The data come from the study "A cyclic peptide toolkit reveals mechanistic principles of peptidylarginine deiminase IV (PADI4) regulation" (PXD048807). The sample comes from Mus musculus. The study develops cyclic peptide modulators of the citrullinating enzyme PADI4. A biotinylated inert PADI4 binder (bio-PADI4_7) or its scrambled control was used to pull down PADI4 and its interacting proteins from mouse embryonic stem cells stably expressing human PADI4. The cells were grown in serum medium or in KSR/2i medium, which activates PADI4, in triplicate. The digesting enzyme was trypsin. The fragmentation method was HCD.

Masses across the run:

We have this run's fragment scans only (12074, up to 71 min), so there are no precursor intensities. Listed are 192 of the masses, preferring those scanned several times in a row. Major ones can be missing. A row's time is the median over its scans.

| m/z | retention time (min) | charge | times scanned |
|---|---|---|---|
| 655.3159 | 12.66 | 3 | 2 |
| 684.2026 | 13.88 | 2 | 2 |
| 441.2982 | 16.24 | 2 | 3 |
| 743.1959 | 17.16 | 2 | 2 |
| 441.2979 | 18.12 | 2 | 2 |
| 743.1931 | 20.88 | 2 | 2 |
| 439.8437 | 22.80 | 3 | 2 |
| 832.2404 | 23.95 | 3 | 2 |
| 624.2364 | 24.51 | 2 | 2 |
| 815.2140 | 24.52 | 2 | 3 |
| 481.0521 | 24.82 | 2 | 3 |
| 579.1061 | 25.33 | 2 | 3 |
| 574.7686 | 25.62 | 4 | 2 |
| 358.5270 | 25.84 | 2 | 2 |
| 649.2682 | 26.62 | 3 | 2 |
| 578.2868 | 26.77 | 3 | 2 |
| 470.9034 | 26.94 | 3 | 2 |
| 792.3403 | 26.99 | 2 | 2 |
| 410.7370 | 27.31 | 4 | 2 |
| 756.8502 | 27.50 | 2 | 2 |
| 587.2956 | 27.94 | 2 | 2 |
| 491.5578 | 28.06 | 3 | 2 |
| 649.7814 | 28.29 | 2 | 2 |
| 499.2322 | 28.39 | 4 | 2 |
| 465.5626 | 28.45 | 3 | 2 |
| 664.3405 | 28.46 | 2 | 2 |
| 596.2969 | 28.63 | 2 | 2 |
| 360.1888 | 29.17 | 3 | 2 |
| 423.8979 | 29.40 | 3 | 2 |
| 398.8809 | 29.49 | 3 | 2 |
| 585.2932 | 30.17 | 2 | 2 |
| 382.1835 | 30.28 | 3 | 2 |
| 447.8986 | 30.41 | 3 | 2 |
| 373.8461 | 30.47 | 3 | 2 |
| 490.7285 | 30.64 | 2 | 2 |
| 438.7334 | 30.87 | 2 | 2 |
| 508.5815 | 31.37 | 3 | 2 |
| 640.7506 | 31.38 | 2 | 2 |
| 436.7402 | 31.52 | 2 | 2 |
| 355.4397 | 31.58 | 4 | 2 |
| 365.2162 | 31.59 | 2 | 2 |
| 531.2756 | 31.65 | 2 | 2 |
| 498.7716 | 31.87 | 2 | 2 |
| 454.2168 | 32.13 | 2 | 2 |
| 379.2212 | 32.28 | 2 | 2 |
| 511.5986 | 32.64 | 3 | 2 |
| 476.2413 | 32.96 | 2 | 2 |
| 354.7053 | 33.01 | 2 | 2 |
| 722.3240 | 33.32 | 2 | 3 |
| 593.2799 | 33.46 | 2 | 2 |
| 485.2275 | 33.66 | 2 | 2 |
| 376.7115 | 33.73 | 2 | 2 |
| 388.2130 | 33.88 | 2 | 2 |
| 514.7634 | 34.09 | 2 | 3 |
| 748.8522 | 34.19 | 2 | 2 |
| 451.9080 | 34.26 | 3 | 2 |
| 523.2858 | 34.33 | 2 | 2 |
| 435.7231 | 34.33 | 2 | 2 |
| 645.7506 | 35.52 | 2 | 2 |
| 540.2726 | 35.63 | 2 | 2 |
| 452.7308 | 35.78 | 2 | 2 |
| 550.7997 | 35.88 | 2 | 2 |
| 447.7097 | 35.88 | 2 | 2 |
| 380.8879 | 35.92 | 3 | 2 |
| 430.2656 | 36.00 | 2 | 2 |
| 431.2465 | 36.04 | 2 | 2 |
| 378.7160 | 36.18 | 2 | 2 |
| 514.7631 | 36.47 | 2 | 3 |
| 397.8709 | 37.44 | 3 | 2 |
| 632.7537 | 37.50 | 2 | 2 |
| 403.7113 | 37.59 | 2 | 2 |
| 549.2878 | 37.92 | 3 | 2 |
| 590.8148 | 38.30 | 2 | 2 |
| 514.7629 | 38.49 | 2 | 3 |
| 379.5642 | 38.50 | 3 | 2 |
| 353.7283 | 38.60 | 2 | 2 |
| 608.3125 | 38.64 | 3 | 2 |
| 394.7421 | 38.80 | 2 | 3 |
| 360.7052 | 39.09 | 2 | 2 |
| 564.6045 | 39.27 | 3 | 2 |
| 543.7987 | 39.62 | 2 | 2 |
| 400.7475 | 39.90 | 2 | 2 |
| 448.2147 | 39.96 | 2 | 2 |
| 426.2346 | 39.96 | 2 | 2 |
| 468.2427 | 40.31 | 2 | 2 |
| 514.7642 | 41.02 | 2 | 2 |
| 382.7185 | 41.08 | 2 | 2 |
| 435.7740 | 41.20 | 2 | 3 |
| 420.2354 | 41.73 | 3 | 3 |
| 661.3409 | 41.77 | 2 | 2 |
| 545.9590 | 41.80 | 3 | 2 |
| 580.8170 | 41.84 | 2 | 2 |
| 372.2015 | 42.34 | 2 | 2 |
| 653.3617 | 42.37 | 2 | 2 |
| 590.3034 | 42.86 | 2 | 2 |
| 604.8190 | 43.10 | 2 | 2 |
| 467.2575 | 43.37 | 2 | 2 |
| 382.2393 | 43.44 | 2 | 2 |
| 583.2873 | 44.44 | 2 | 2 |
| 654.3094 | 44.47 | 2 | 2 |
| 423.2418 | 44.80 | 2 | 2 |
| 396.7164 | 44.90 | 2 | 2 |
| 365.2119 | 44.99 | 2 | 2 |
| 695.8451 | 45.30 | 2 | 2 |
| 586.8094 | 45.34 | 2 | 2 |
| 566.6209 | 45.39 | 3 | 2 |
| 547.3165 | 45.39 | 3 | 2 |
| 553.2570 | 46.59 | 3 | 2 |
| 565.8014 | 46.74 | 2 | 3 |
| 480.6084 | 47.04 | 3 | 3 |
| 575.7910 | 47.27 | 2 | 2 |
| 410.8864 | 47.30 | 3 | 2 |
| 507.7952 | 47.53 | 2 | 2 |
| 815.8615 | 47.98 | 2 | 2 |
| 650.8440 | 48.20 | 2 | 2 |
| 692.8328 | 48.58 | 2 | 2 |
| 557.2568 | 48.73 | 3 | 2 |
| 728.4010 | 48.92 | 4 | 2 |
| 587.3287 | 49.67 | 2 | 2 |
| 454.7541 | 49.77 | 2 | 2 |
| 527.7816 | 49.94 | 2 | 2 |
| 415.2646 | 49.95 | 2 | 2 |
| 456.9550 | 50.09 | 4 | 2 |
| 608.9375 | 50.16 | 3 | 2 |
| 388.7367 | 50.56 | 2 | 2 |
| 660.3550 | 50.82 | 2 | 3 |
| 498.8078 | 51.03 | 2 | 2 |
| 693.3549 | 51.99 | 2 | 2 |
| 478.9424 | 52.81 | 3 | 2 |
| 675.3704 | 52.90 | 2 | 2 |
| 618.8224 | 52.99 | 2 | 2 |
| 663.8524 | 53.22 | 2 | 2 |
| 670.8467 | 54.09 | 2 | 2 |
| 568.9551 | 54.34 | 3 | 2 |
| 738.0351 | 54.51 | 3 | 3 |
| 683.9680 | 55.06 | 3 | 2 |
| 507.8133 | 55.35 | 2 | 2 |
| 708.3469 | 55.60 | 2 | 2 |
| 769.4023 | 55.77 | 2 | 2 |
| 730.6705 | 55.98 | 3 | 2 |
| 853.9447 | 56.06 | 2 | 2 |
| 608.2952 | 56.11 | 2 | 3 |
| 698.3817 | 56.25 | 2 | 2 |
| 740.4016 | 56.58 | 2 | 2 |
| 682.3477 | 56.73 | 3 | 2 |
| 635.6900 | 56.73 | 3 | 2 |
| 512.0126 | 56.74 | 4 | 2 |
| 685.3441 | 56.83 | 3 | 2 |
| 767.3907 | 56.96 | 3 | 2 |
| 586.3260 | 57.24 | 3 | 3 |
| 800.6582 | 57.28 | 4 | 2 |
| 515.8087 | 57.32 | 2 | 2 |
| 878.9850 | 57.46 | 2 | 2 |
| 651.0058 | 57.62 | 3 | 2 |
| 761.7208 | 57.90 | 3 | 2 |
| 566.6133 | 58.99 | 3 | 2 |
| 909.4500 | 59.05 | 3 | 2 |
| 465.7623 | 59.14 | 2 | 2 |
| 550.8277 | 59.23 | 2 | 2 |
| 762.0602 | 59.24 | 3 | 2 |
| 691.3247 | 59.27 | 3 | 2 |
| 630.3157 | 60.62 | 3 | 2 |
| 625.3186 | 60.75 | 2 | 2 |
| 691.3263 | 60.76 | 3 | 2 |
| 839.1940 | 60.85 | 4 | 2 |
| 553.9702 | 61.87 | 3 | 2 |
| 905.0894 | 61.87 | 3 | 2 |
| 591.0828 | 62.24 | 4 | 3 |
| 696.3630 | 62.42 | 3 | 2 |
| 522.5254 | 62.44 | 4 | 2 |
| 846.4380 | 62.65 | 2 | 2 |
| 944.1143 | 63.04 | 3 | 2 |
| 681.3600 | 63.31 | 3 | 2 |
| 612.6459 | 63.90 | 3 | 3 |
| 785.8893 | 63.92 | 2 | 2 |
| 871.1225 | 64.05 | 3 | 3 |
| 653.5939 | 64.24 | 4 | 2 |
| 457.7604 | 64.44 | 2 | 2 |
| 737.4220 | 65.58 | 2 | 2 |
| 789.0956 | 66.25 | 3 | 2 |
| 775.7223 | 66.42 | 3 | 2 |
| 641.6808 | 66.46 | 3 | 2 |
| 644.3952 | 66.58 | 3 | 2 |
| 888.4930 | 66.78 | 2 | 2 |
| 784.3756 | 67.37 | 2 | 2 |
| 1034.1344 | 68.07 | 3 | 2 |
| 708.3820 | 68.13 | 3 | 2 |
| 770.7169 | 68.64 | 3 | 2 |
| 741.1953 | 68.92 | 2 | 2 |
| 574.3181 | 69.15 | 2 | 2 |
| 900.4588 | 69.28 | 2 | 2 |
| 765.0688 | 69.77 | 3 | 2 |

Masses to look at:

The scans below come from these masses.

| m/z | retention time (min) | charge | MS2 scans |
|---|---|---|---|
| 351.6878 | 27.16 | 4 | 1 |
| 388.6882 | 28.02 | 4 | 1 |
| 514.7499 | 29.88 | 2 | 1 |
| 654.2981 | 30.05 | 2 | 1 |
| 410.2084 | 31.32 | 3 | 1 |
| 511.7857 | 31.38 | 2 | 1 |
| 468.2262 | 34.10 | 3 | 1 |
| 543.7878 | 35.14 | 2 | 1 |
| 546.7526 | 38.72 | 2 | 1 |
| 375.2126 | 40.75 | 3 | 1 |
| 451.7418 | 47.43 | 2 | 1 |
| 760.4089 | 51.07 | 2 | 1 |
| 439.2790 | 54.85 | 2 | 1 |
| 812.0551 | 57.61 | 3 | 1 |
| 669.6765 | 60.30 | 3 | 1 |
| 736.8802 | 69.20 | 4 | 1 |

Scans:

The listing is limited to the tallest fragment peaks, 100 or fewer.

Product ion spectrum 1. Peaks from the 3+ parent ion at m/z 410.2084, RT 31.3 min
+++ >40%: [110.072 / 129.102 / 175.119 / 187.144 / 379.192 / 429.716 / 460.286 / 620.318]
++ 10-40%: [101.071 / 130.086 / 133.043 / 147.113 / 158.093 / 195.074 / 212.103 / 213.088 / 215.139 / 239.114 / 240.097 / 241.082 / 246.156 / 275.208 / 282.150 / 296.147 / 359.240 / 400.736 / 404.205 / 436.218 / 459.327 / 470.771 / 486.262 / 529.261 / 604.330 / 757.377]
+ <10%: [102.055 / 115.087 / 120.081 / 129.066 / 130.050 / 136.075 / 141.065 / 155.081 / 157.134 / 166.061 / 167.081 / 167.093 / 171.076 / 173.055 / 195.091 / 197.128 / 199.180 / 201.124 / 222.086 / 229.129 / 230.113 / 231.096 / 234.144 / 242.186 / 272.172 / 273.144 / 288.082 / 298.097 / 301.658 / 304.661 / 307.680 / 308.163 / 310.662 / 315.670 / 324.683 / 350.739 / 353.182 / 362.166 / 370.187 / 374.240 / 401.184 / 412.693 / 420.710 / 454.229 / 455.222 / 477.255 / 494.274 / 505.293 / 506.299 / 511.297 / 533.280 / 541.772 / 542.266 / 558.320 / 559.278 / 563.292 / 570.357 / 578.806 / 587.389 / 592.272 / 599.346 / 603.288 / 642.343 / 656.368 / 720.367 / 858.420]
Peak assignments: 175.119 is y(1)+ +R, 246.156 is y(2)+ +A, 359.240 is y(3)+ +L, 460.286 is y(4)+ +T, 620.318 is y(5)+ +C[Carbamidomethyl], 310.662 is y(5)++, 757.377 is y(6)+ +H, 379.192 is y(6)++, 858.420 is y(7)+ +T, 429.716 is y(7)++, 486.262 is y(8)++ +L, 158.093 is y(1)-NH3+, 229.129 is y(2)-NH3+, 603.288 is y(5)-NH3+, 301.658 is y(5)-H2O++, 370.187 is y(6)-H2O++, 420.710 is y(7)-H2O++, 477.255 is y(8)-H2O++, 541.772 is y(9)-H2O++, 542.266 is y(9)-NH3++, 240.097 is b(2)-H2O+, 241.082 is b(2)-NH3+, 353.182 is b(3)-H2O+, 454.229 is b(4)-H2O+, 592.272 is b(5)-NH3+, 296.147 is b(5)-H2O++, 101.071 is a(1)+, 230.113 is a(2)+, 404.205 is parent-H2O+++, 187.144 is internal LT-CO, 197.128 is internal LT-H2O, 215.139 is internal LT, 239.114 is internal TH, 298.097 is internal HC[Carbamidomethyl], 102.055 is imm(E), 110.072 is imm(H), 133.043 is imm(C(cam))
Suggested sequence: QELTHC[Carbamidomethyl]TLAR [99%]

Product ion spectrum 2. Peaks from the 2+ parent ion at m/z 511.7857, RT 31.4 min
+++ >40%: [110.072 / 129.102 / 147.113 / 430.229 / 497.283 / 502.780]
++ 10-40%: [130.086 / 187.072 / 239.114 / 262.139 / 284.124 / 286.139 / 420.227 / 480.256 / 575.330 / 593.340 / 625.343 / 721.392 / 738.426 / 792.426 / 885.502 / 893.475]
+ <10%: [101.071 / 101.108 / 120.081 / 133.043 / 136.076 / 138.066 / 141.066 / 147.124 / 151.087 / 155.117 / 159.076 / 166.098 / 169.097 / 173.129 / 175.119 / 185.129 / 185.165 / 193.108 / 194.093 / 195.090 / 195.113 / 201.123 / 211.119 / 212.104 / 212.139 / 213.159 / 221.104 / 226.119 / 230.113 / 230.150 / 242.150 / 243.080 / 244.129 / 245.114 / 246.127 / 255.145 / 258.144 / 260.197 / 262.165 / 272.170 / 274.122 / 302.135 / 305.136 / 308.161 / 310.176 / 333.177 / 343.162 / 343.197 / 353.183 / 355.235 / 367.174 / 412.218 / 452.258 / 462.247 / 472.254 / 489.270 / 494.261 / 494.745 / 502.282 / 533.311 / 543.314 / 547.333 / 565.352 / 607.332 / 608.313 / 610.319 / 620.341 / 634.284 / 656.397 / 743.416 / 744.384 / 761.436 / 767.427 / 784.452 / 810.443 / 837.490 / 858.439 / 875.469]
Peak assignments: 147.113 is y(1)+ +K, 262.139 is y(2)+ +D, 333.177 is y(3)+ +A, 430.229 is y(4)+ +P, 543.314 is y(5)+ +L, 656.397 is y(6)+ +L, 784.452 is y(7)+ +Q, 885.502 is y(8)+ +T, 239.114 is b(2)+ +HT, 367.174 is b(3)+ +Q, 480.256 is b(4)+ +L, 593.340 is b(5)+ +L, 761.436 is b(7)+ +PA, 129.102 is y(1)-H2O+, 130.086 is y(1)-NH3+, 244.129 is y(2)-H2O+, 245.114 is y(2)-NH3+, 412.218 is y(4)-H2O+, 767.427 is y(7)-NH3+, 221.104 is b(2)-H2O+, 462.247 is b(4)-H2O+, 575.330 is b(5)-H2O+, 743.416 is b(7)-H2O+, 858.439 is b(8)-H2O+, 211.119 is a(2)+, 452.258 is a(4)+, 502.780 is parent-H2O++, 159.076 is internal AD-CO, 169.097 is internal PA, 187.072 is internal AD, 212.104 is internal TQ-H2O, 230.113 is internal TQ, 242.150 is internal QL, 284.124 is internal PAD, 343.197 is internal TQL, 355.235 is internal QLL, 101.071 is imm(Q), 101.108 is imm(K), 110.072 is imm(H)
Suggested sequence: HTQLLPADK [99%]

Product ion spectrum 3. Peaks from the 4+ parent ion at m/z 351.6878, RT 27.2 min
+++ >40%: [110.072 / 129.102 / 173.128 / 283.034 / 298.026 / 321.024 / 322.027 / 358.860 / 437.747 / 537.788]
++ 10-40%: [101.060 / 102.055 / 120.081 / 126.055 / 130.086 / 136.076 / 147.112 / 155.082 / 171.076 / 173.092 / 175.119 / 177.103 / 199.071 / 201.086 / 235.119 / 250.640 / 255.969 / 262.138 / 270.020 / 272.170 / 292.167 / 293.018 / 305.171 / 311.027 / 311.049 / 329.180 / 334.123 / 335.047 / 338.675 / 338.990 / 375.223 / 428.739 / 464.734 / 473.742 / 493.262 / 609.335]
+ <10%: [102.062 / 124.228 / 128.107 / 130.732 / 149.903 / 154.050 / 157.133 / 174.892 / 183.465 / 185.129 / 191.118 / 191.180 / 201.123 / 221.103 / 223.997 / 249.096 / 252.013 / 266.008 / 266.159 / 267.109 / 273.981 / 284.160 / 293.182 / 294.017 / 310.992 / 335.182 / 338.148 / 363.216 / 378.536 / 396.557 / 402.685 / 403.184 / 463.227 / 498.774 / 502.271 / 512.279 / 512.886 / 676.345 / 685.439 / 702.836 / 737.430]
Peak assignments: 147.112 is y(1)+ +K, 262.138 is y(2)+ +D, 375.223 is y(3)+ +I, 512.279 is y(4)+ +H, 609.335 is y(5)+ +P, 305.171 is y(5)++, 737.430 is y(6)+ +K, 437.747 is y(7)++ +H, 292.167 is y(7)+++, 502.271 is y(8)++ +E, 335.182 is y(8)+++, 537.788 is y(9)++ +A, 358.860 is y(9)+++, 396.557 is y(10)+++ +I, 129.102 is y(1)-H2O+, 130.086 is y(1)-NH3+, 428.739 is y(7)-H2O++, 493.262 is y(8)-H2O++, 199.071 is b(2)-H2O+, 102.055 is a(1)+, 338.148 is internal AEH, 363.216 is internal HKP, 463.227 is internal PHID, 110.072 is imm(H)
Suggested sequence: ESIAEHKPHIDK [99%]

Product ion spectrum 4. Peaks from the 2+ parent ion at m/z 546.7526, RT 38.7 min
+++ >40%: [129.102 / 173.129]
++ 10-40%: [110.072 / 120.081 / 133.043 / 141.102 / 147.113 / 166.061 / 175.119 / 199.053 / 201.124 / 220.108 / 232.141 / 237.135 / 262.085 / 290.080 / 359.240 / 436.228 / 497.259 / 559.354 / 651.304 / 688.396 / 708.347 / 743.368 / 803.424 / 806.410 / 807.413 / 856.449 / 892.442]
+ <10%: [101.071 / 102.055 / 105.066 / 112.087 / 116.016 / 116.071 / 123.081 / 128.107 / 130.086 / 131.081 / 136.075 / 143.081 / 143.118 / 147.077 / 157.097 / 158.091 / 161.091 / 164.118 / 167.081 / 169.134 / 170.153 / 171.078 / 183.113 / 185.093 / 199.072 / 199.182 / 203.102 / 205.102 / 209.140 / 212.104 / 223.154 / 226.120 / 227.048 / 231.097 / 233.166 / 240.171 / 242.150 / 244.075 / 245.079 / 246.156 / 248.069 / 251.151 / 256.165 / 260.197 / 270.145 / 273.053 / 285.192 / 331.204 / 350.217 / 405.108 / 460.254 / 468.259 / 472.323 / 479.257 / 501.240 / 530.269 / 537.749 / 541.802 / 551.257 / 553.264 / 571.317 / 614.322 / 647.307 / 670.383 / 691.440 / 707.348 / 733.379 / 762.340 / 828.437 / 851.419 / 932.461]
Peak assignments: 175.119 is y(1)+ +R, 246.156 is y(2)+ +A, 359.240 is y(3)+ +L, 472.323 is y(4)+ +L, 559.354 is y(5)+ +S, 688.396 is y(6)+ +E, 803.424 is y(7)+ +D, 932.461 is y(8)+ +E, 290.080 is b(2)+ +C[Carbamidomethyl]E, 405.108 is b(3)+ +D, 158.091 is y(1)-NH3+, 670.383 is y(6)-H2O+, 133.043 is a(1)+, 262.085 is a(2)+, 537.749 is parent-H2O++, 102.055 is imm(E), 112.087 is imm(R-NH3)
Suggested sequence: C[Carbamidomethyl]EDESLLAR [99%]

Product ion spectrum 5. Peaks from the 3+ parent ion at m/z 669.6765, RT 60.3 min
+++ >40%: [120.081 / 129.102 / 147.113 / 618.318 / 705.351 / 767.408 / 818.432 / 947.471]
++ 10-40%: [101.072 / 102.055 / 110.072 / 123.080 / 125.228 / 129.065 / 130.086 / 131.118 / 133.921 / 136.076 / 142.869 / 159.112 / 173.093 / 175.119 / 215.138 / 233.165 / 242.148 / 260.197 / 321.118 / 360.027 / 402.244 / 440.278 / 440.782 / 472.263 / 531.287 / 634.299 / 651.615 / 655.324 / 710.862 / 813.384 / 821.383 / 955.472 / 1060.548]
Peak assignments: 175.119 is y(1)+ +R, 402.244 is y(3)+ +NL, 531.287 is y(4)+ +E, 618.318 is y(5)+ +S, 705.351 is y(6)+ +S, 818.432 is y(7)+ +L, 947.471 is b(8)+, 1060.548 is b(9)+ +L, 233.165 is a(2)+, 101.072 is imm(Q), 102.055 is imm(E), 120.081 is imm(F)
Suggested sequence: IFQNM[Oxidation]SPLLELSSENLR [99%]

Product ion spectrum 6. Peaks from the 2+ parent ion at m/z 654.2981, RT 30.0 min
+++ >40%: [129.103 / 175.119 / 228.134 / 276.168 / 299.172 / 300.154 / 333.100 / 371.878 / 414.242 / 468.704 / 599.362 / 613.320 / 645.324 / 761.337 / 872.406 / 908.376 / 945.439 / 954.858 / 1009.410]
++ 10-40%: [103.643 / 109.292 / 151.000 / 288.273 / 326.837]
Peak assignments: 175.119 is y(1)+ +R, 761.337 is y(6)+, 908.376 is y(7)+ +M[Oxidation], 228.134 is b(2)+ +IN, 299.172 is b(3)+ +A
Suggested sequence: INATM[Oxidation]EDVNER [99%]

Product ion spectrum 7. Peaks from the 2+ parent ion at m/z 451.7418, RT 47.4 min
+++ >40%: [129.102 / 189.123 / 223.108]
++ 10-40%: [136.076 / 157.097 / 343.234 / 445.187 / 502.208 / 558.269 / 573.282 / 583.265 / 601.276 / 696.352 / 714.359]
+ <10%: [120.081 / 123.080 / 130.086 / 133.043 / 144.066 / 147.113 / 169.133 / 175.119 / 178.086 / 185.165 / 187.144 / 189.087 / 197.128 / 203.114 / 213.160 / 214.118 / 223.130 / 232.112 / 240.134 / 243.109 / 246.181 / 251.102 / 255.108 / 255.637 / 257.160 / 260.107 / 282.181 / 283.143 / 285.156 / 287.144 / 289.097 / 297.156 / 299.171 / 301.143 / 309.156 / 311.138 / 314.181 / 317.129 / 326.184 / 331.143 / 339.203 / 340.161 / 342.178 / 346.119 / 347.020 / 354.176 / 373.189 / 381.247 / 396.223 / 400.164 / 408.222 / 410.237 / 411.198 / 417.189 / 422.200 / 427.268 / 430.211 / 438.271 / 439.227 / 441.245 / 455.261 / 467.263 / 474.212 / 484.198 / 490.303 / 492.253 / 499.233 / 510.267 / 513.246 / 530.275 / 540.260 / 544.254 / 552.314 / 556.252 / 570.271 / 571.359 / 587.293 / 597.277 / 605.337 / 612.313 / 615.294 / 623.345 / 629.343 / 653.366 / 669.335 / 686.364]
Peak assignments: 189.123 is y(2)+ +VA, 157.097 is b(2)+ +GV, 214.118 is b(3)+ +G, 342.178 is b(5)+ +GA, 502.208 is b(6)+ +C[Carbamidomethyl], 601.276 is b(7)+ +V, 714.359 is b(8)+ +L, 484.198 is b(6)-H2O+, 583.265 is b(7)-H2O+, 696.352 is b(8)-H2O+, 129.102 is a(2)+, 314.181 is a(5)+, 474.212 is a(6)+, 573.282 is a(7)+, 686.364 is a(8)+, 285.156 is internal VGGA, 289.097 is internal GAC[Carbamidomethyl], 331.143 is internal AC[Carbamidomethyl]V, 346.119 is internal GGAC[Carbamidomethyl], 373.189 is internal C[Carbamidomethyl]VL, 133.043 is imm(C(cam))
Suggested sequence: GVGGAC[Carbamidomethyl]VLVA [99%]

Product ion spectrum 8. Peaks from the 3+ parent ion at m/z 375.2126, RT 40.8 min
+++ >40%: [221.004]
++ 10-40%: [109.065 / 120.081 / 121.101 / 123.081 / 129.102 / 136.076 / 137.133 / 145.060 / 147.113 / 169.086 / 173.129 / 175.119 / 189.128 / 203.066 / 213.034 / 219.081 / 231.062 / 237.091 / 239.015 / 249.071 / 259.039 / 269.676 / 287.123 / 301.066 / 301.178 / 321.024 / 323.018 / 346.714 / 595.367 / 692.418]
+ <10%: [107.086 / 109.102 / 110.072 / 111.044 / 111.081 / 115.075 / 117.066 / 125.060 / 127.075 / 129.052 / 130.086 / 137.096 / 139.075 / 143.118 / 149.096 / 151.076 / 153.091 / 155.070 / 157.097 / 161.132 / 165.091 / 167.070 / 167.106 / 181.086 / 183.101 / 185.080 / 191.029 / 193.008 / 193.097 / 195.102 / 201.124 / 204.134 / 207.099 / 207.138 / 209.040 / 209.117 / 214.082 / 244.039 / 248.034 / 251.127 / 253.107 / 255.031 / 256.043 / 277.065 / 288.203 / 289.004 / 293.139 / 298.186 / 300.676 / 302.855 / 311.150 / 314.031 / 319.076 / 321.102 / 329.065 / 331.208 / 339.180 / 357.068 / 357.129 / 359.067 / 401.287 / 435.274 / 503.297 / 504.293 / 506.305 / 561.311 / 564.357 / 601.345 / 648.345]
Peak assignments: 175.119 is y(1)+ +R, 288.203 is y(2)+ +L, 401.287 is y(3)+ +L, 269.676 is y(4)++ +H, 595.367 is y(5)+ +G, 298.186 is y(5)++, 692.418 is y(6)+ +P, 346.714 is y(6)++, 145.060 is b(2)+ +SG, 214.082 is b(3)-H2O+, 117.066 is a(2)+, 110.072 is imm(H)
Suggested sequence: SGSSLPGHLLR [90%]

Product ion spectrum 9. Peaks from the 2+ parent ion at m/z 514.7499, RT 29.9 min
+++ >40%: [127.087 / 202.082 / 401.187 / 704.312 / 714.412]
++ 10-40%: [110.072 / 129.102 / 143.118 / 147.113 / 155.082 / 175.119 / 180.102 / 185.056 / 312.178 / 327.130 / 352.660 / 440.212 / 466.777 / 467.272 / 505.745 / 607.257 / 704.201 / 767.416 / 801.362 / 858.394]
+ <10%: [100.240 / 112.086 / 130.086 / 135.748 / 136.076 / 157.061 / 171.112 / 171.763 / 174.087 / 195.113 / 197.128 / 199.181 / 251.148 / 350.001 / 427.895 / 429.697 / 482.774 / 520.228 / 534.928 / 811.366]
Peak assignments: 175.119 is y(1)+ +R, 520.228 is y(4)+ +GC[Carbamidomethyl]Q, 607.257 is y(5)+ +S, 704.312 is y(6)+ +P, 352.660 is y(6)++, 801.362 is y(7)+ +P, 401.187 is y(7)++, 858.394 is y(8)+ +G, 429.697 is y(8)++, 171.112 is b(2)+ +GI, 143.118 is a(2)+, 505.745 is parent-H2O++, 127.087 is internal GP-CO, 155.082 is internal GP, 195.113 is internal PP, 112.086 is imm(R-NH3)
Suggested sequence: GIGPPSGC[Carbamidomethyl]QR [99%]

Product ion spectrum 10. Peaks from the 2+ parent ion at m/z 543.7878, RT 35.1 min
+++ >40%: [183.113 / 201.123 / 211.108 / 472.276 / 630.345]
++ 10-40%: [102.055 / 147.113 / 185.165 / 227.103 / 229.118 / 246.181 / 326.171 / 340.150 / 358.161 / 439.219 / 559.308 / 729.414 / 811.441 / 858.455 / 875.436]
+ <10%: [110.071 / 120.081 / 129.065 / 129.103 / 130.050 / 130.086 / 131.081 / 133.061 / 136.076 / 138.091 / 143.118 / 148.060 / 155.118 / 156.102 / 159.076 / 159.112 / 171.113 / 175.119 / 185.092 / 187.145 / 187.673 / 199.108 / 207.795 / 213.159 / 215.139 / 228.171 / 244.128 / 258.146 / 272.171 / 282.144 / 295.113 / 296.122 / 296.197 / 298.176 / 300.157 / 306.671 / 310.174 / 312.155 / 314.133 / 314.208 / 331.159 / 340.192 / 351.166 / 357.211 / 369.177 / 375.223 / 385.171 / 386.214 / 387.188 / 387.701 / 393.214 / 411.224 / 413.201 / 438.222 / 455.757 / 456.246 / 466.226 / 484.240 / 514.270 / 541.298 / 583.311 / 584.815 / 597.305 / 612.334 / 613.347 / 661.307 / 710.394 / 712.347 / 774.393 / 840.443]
Peak assignments: 147.113 is y(1)+ +K, 246.181 is y(2)+ +V, 375.223 is y(3)+ +E, 472.276 is y(4)+ +P, 559.308 is y(5)+ +S, 630.345 is y(6)+ +A, 729.414 is y(7)+ +V, 858.455 is y(8)+ +E, 229.118 is b(2)+ +EV, 358.161 is b(3)+ +E, 712.347 is b(7)+, 129.103 is y(1)-H2O+, 130.086 is y(1)-NH3+, 228.171 is y(2)-H2O+, 357.211 is y(3)-H2O+, 541.298 is y(5)-H2O+, 612.334 is y(6)-H2O+, 306.671 is y(6)-H2O++, 840.443 is y(8)-H2O+, 211.108 is b(2)-H2O+, 340.150 is b(3)-H2O+, 439.219 is b(4)-H2O+, 102.055 is a(1)+, 201.123 is a(2)+, 131.081 is internal AS-CO, 143.118 is internal VA-CO, 159.076 is internal AS, 171.113 is internal VA, 185.092 is internal SP, 199.108 is internal PE-CO, 227.103 is internal PE, 258.146 is internal VAS, 282.144 is internal EVA-H2O, 296.122 is internal SPE-H2O, 300.157 is internal EVA, 314.133 is internal SPE, 326.171 is internal PEV, 385.171 is internal ASPE, 387.188 is internal EVAS, 413.201 is internal SPEV
Suggested sequence: EVEVASPEVK [99%]
Probably mixed in: VITIM[Oxidation]QNPR, charge 2, m/z 544.30; its peaks: 175.119 is y(1)+, 213.159 is b(2)+, 272.171 is y(2)+, 314.208 is b(3)+, 386.214 is y(3)+, 514.270 is y(4)+, 661.307 is y(5)+, 774.393 is y(6)+, 875.436 is y(7)+

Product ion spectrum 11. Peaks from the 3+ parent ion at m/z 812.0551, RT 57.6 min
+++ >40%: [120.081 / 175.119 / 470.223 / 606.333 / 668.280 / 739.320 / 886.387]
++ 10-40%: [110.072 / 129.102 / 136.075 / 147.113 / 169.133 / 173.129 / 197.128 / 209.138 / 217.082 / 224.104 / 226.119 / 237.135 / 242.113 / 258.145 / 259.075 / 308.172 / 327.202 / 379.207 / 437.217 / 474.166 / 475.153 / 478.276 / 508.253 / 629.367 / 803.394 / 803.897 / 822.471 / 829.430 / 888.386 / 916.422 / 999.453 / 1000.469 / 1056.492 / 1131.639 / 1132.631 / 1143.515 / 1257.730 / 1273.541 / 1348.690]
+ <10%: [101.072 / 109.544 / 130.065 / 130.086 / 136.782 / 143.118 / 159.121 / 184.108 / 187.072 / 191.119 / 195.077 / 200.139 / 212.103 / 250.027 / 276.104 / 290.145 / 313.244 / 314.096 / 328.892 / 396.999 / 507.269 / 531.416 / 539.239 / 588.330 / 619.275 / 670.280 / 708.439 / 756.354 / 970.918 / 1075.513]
Peak assignments: 175.119 is y(1)+ +R, 290.145 is y(2)+ +D, 437.217 is y(3)+ +F, 508.253 is y(4)+ +A, 668.280 is y(5)+ +C[Carbamidomethyl], 739.320 is y(6)+ +A, 886.387 is y(7)+ +F, 1056.492 is y(9)+ +GI, 1143.515 is y(10)+ +S, 237.135 is b(2)+ +VH, 308.172 is b(3)+ +A, 379.207 is b(4)+ +A, 478.276 is b(5)+ +V, 606.333 is b(6)+ +Q, 588.330 is b(6)-H2O+, 829.430 is b(9)-H2O+, 209.138 is a(2)+, 217.082 is internal SE, 224.104 is internal PGS-H2O, 226.119 is internal QP, 242.113 is internal PGS, 258.145 is internal GSL, 470.223 is internal PGSLD, 101.072 is imm(Q), 110.072 is imm(H), 120.081 is imm(F)
Suggested sequence: VHAAVQPGSLDSESGIFAC[Carbamidomethyl]AFDR [99%]

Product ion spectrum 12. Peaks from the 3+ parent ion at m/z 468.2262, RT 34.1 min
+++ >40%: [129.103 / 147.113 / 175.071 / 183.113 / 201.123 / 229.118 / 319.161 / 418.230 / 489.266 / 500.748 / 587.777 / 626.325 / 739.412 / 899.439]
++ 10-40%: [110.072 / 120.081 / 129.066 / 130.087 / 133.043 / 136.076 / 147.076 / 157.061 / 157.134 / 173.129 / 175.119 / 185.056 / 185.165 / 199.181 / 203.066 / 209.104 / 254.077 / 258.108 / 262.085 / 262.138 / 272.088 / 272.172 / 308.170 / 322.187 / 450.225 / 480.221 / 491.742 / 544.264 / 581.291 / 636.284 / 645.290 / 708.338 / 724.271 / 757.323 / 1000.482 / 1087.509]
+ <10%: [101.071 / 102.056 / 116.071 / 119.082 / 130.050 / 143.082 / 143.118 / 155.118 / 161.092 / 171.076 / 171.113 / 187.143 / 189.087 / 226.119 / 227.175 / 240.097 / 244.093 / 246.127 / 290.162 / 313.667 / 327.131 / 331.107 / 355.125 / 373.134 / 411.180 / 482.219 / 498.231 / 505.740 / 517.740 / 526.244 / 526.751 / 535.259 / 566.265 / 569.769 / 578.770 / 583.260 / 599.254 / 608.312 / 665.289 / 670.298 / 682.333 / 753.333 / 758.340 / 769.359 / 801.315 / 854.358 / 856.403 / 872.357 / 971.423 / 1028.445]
Peak assignments: 147.113 is y(1)+ +K, 262.138 is y(2)+ +D, 319.161 is y(3)+ +G, 418.230 is y(4)+ +V, 489.266 is y(5)+ +A, 626.325 is y(6)+ +H, 313.667 is y(6)++, 739.412 is y(7)+ +L, 899.439 is y(8)+ +C[Carbamidomethyl], 450.225 is y(8)++, 1000.482 is y(9)+ +T, 500.748 is y(9)++, 1087.509 is y(10)+ +S, 544.264 is y(10)++, 587.777 is y(11)++ +S, 645.290 is y(12)++ +D, 229.118 is b(2)+ +LD, 129.103 is y(1)-H2O+, 130.087 is y(1)-NH3+, 608.312 is y(6)-H2O+, 491.742 is y(9)-H2O++, 535.259 is y(10)-H2O++, 578.770 is y(11)-H2O++, 636.284 is y(12)-H2O++, 201.123 is a(2)+, 143.118 is internal AV-CO, 147.076 is internal SS-CO, 157.061 is internal SS-H2O, 161.092 is internal ST-CO, 171.076 is internal ST-H2O, 171.113 is internal AV, 175.071 is internal SS, 185.056 is internal DS-H2O, 189.087 is internal ST, 203.066 is internal DS, 209.104 is internal HA, 262.085 is internal TC[Carbamidomethyl], 308.170 is internal HAV, 322.187 is internal LHA, 411.180 is internal C[Carbamidomethyl]LH, 482.219 is internal C[Carbamidomethyl]LHA, 110.072 is imm(H), 133.043 is imm(C(cam))
Suggested sequence: LDSSTC[Carbamidomethyl]LHAVGDK [99%]

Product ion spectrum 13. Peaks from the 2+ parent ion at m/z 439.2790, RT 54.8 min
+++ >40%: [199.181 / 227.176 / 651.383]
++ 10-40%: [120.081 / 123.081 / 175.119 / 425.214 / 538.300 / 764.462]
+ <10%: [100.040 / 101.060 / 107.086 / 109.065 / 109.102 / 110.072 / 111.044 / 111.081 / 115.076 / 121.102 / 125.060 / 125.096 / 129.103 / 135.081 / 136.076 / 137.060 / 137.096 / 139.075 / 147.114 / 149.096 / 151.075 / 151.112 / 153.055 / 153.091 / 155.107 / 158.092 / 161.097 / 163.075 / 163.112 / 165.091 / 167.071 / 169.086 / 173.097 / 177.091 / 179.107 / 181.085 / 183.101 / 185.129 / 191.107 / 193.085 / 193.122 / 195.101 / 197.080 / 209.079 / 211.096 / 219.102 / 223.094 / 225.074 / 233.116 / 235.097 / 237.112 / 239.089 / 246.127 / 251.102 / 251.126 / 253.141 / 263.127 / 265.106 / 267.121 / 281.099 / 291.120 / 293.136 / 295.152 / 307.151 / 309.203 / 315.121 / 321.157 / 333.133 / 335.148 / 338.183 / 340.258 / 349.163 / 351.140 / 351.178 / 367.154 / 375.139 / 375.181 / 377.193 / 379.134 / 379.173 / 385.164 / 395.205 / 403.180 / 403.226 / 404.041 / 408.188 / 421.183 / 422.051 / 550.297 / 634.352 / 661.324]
Peak assignments: 175.119 is y(1)+ +R, 338.183 is y(2)+ +Y, 425.214 is y(3)+ +S, 538.300 is y(4)+ +L, 651.383 is y(5)+ +L, 764.462 is y(6)+ +L, 227.176 is b(2)+ +LL, 340.258 is b(3)+ +L, 158.092 is y(1)-NH3+, 321.157 is y(2)-NH3+, 408.188 is y(3)-NH3+, 634.352 is y(5)-NH3+, 199.181 is a(2)+, 251.102 is internal SY, 136.076 is imm(Y)
Suggested sequence: LLLLSYR [99%]

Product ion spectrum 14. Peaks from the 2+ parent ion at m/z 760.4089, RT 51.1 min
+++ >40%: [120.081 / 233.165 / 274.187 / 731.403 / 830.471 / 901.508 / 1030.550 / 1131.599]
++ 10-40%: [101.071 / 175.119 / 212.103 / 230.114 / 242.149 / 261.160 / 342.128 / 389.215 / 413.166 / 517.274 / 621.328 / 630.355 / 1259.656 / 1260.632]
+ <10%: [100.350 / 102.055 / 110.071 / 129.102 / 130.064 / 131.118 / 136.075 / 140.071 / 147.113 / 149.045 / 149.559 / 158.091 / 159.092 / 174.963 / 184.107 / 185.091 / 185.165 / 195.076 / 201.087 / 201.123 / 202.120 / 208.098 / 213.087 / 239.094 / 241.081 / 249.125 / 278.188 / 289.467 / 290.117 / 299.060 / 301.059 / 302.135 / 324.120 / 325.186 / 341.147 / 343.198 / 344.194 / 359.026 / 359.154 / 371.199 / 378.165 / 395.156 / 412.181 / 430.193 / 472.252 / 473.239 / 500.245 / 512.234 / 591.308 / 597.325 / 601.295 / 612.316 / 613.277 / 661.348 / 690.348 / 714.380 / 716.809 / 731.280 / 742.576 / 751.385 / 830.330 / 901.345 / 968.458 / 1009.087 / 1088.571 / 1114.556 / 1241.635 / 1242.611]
Peak assignments: 175.119 is y(1)+ +R, 274.187 is y(2)+ +V, 517.274 is y(4)+ +QD, 630.355 is y(5)+ +L, 731.403 is y(6)+ +T, 830.471 is y(7)+ +V, 901.508 is y(8)+ +A, 1030.550 is y(9)+ +E, 1259.656 is y(11)+ +QT, 261.160 is b(2)+ +FL, 389.215 is b(3)+ +Q, 690.348 is b(6)+ +TEA, 1131.599 is b(10)+, 158.091 is y(1)-NH3+, 371.199 is y(3)-H2O+, 500.245 is y(4)-NH3+, 714.380 is y(6)-NH3+, 1241.635 is y(11)-H2O+, 621.328 is y(11)-H2O++, 472.252 is b(4)-H2O+, 473.239 is b(4)-NH3+, 601.295 is b(5)-H2O+, 233.165 is a(2)+, 201.087 is internal EA, 201.123 is internal VT, 202.120 is internal QT-CO, 212.103 is internal QT-H2O, 230.114 is internal QT, 242.149 is internal LQ, 302.135 is internal TEA, 325.186 is internal LQT-H2O, 341.147 is internal QTE-H2O, 343.198 is internal LQT, 359.154 is internal QTE, 430.193 is internal QTEA, 101.071 is imm(Q), 102.055 is imm(E), 120.081 is imm(F)
Suggested sequence: FLQTEAVTLQDVR [99%]

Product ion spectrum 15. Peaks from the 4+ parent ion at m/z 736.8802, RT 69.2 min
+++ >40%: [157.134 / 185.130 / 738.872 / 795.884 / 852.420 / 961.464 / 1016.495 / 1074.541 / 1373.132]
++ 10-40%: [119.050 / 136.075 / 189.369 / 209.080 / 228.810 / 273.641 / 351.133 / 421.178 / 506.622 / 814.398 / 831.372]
Peak assignments: 814.398 is y(7)+, 961.464 is y(8)+ +F, 1074.541 is y(9)+ +I, 795.884 is y(14)++, 852.420 is y(15)++ +I, 185.130 is b(2)+ +LA, 157.134 is a(2)+
Suggested sequence: LALSEEDKEIIIDSTNVIFHC[Carbamidomethyl]AATVR [60%]

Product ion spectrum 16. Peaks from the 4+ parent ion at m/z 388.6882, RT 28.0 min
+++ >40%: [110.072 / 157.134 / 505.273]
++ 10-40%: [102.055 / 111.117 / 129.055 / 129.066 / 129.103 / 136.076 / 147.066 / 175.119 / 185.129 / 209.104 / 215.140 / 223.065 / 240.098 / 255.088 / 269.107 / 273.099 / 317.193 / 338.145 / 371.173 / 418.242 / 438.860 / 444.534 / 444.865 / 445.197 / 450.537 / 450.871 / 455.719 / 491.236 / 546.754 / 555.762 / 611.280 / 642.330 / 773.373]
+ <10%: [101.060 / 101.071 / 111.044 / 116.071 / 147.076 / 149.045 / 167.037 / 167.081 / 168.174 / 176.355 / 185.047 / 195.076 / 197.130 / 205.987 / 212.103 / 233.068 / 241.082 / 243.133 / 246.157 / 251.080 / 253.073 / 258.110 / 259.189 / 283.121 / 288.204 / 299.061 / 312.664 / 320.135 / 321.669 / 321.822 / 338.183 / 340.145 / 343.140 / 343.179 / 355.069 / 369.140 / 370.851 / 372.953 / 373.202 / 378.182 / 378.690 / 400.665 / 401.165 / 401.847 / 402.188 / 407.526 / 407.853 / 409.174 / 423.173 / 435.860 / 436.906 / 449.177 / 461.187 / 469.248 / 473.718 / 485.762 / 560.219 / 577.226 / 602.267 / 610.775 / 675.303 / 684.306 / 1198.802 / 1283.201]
Peak assignments: 175.119 is y(1)+ +R, 246.157 is y(2)+ +A, 317.193 is y(3)+ +A, 418.242 is y(4)+ +T, 505.273 is y(5)+ +S, 642.330 is y(6)+ +H, 321.669 is y(6)++, 773.373 is y(7)+ +M, 455.719 is y(8)++ +H, 491.236 is y(9)++ +A, 555.762 is y(10)++ +E, 684.306 is y(12)++ +EQ, 185.129 is b(2)+ +AL, 312.664 is y(6)-H2O++, 378.182 is y(7)-H2O++, 546.754 is y(10)-H2O++, 610.775 is y(11)-H2O++, 611.280 is y(11)-NH3++, 675.303 is y(12)-H2O++, 157.134 is a(2)+, 209.104 is internal AH, 215.140 is internal LE-CO, 240.098 is internal EQ-H2O, 243.133 is internal LE, 258.110 is internal EQ, 269.107 is internal HM, 320.135 is internal EAH-H2O, 338.145 is internal EAH, 340.145 is internal AHM, 101.071 is imm(Q), 102.055 is imm(E), 110.072 is imm(H)
Suggested sequence: ALEQEAHMHSTAAR [99%]

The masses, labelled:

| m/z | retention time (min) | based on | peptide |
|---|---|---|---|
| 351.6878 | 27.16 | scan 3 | ESIAEHKPHIDK |
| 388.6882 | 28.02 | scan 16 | ALEQEAHMHSTAAR |
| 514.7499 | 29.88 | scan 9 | GIGPPSGC[Carbamidomethyl]QR |
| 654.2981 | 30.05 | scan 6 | INATM[Oxidation]EDVNER |
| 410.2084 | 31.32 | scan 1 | QELTHC[Carbamidomethyl]TLAR |
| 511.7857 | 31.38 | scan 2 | HTQLLPADK |
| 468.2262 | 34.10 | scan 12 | LDSSTC[Carbamidomethyl]LHAVGDK |
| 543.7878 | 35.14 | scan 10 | EVEVASPEVK |
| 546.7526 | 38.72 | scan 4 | C[Carbamidomethyl]EDESLLAR |
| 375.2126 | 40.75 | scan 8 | SGSSLPGHLLR |
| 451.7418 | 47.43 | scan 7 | GVGGAC[Carbamidomethyl]VLVA |
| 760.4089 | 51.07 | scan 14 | FLQTEAVTLQDVR |
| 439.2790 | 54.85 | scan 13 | LLLLSYR |
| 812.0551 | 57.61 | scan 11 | VHAAVQPGSLDSESGIFAC[Carbamidomethyl]AFDR |
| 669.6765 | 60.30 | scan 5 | IFQNM[Oxidation]SPLLELSSENLR |
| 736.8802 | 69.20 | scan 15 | LALSEEDKEIIIDSTNVIFHC[Carbamidomethyl]AATVR (uncertain) |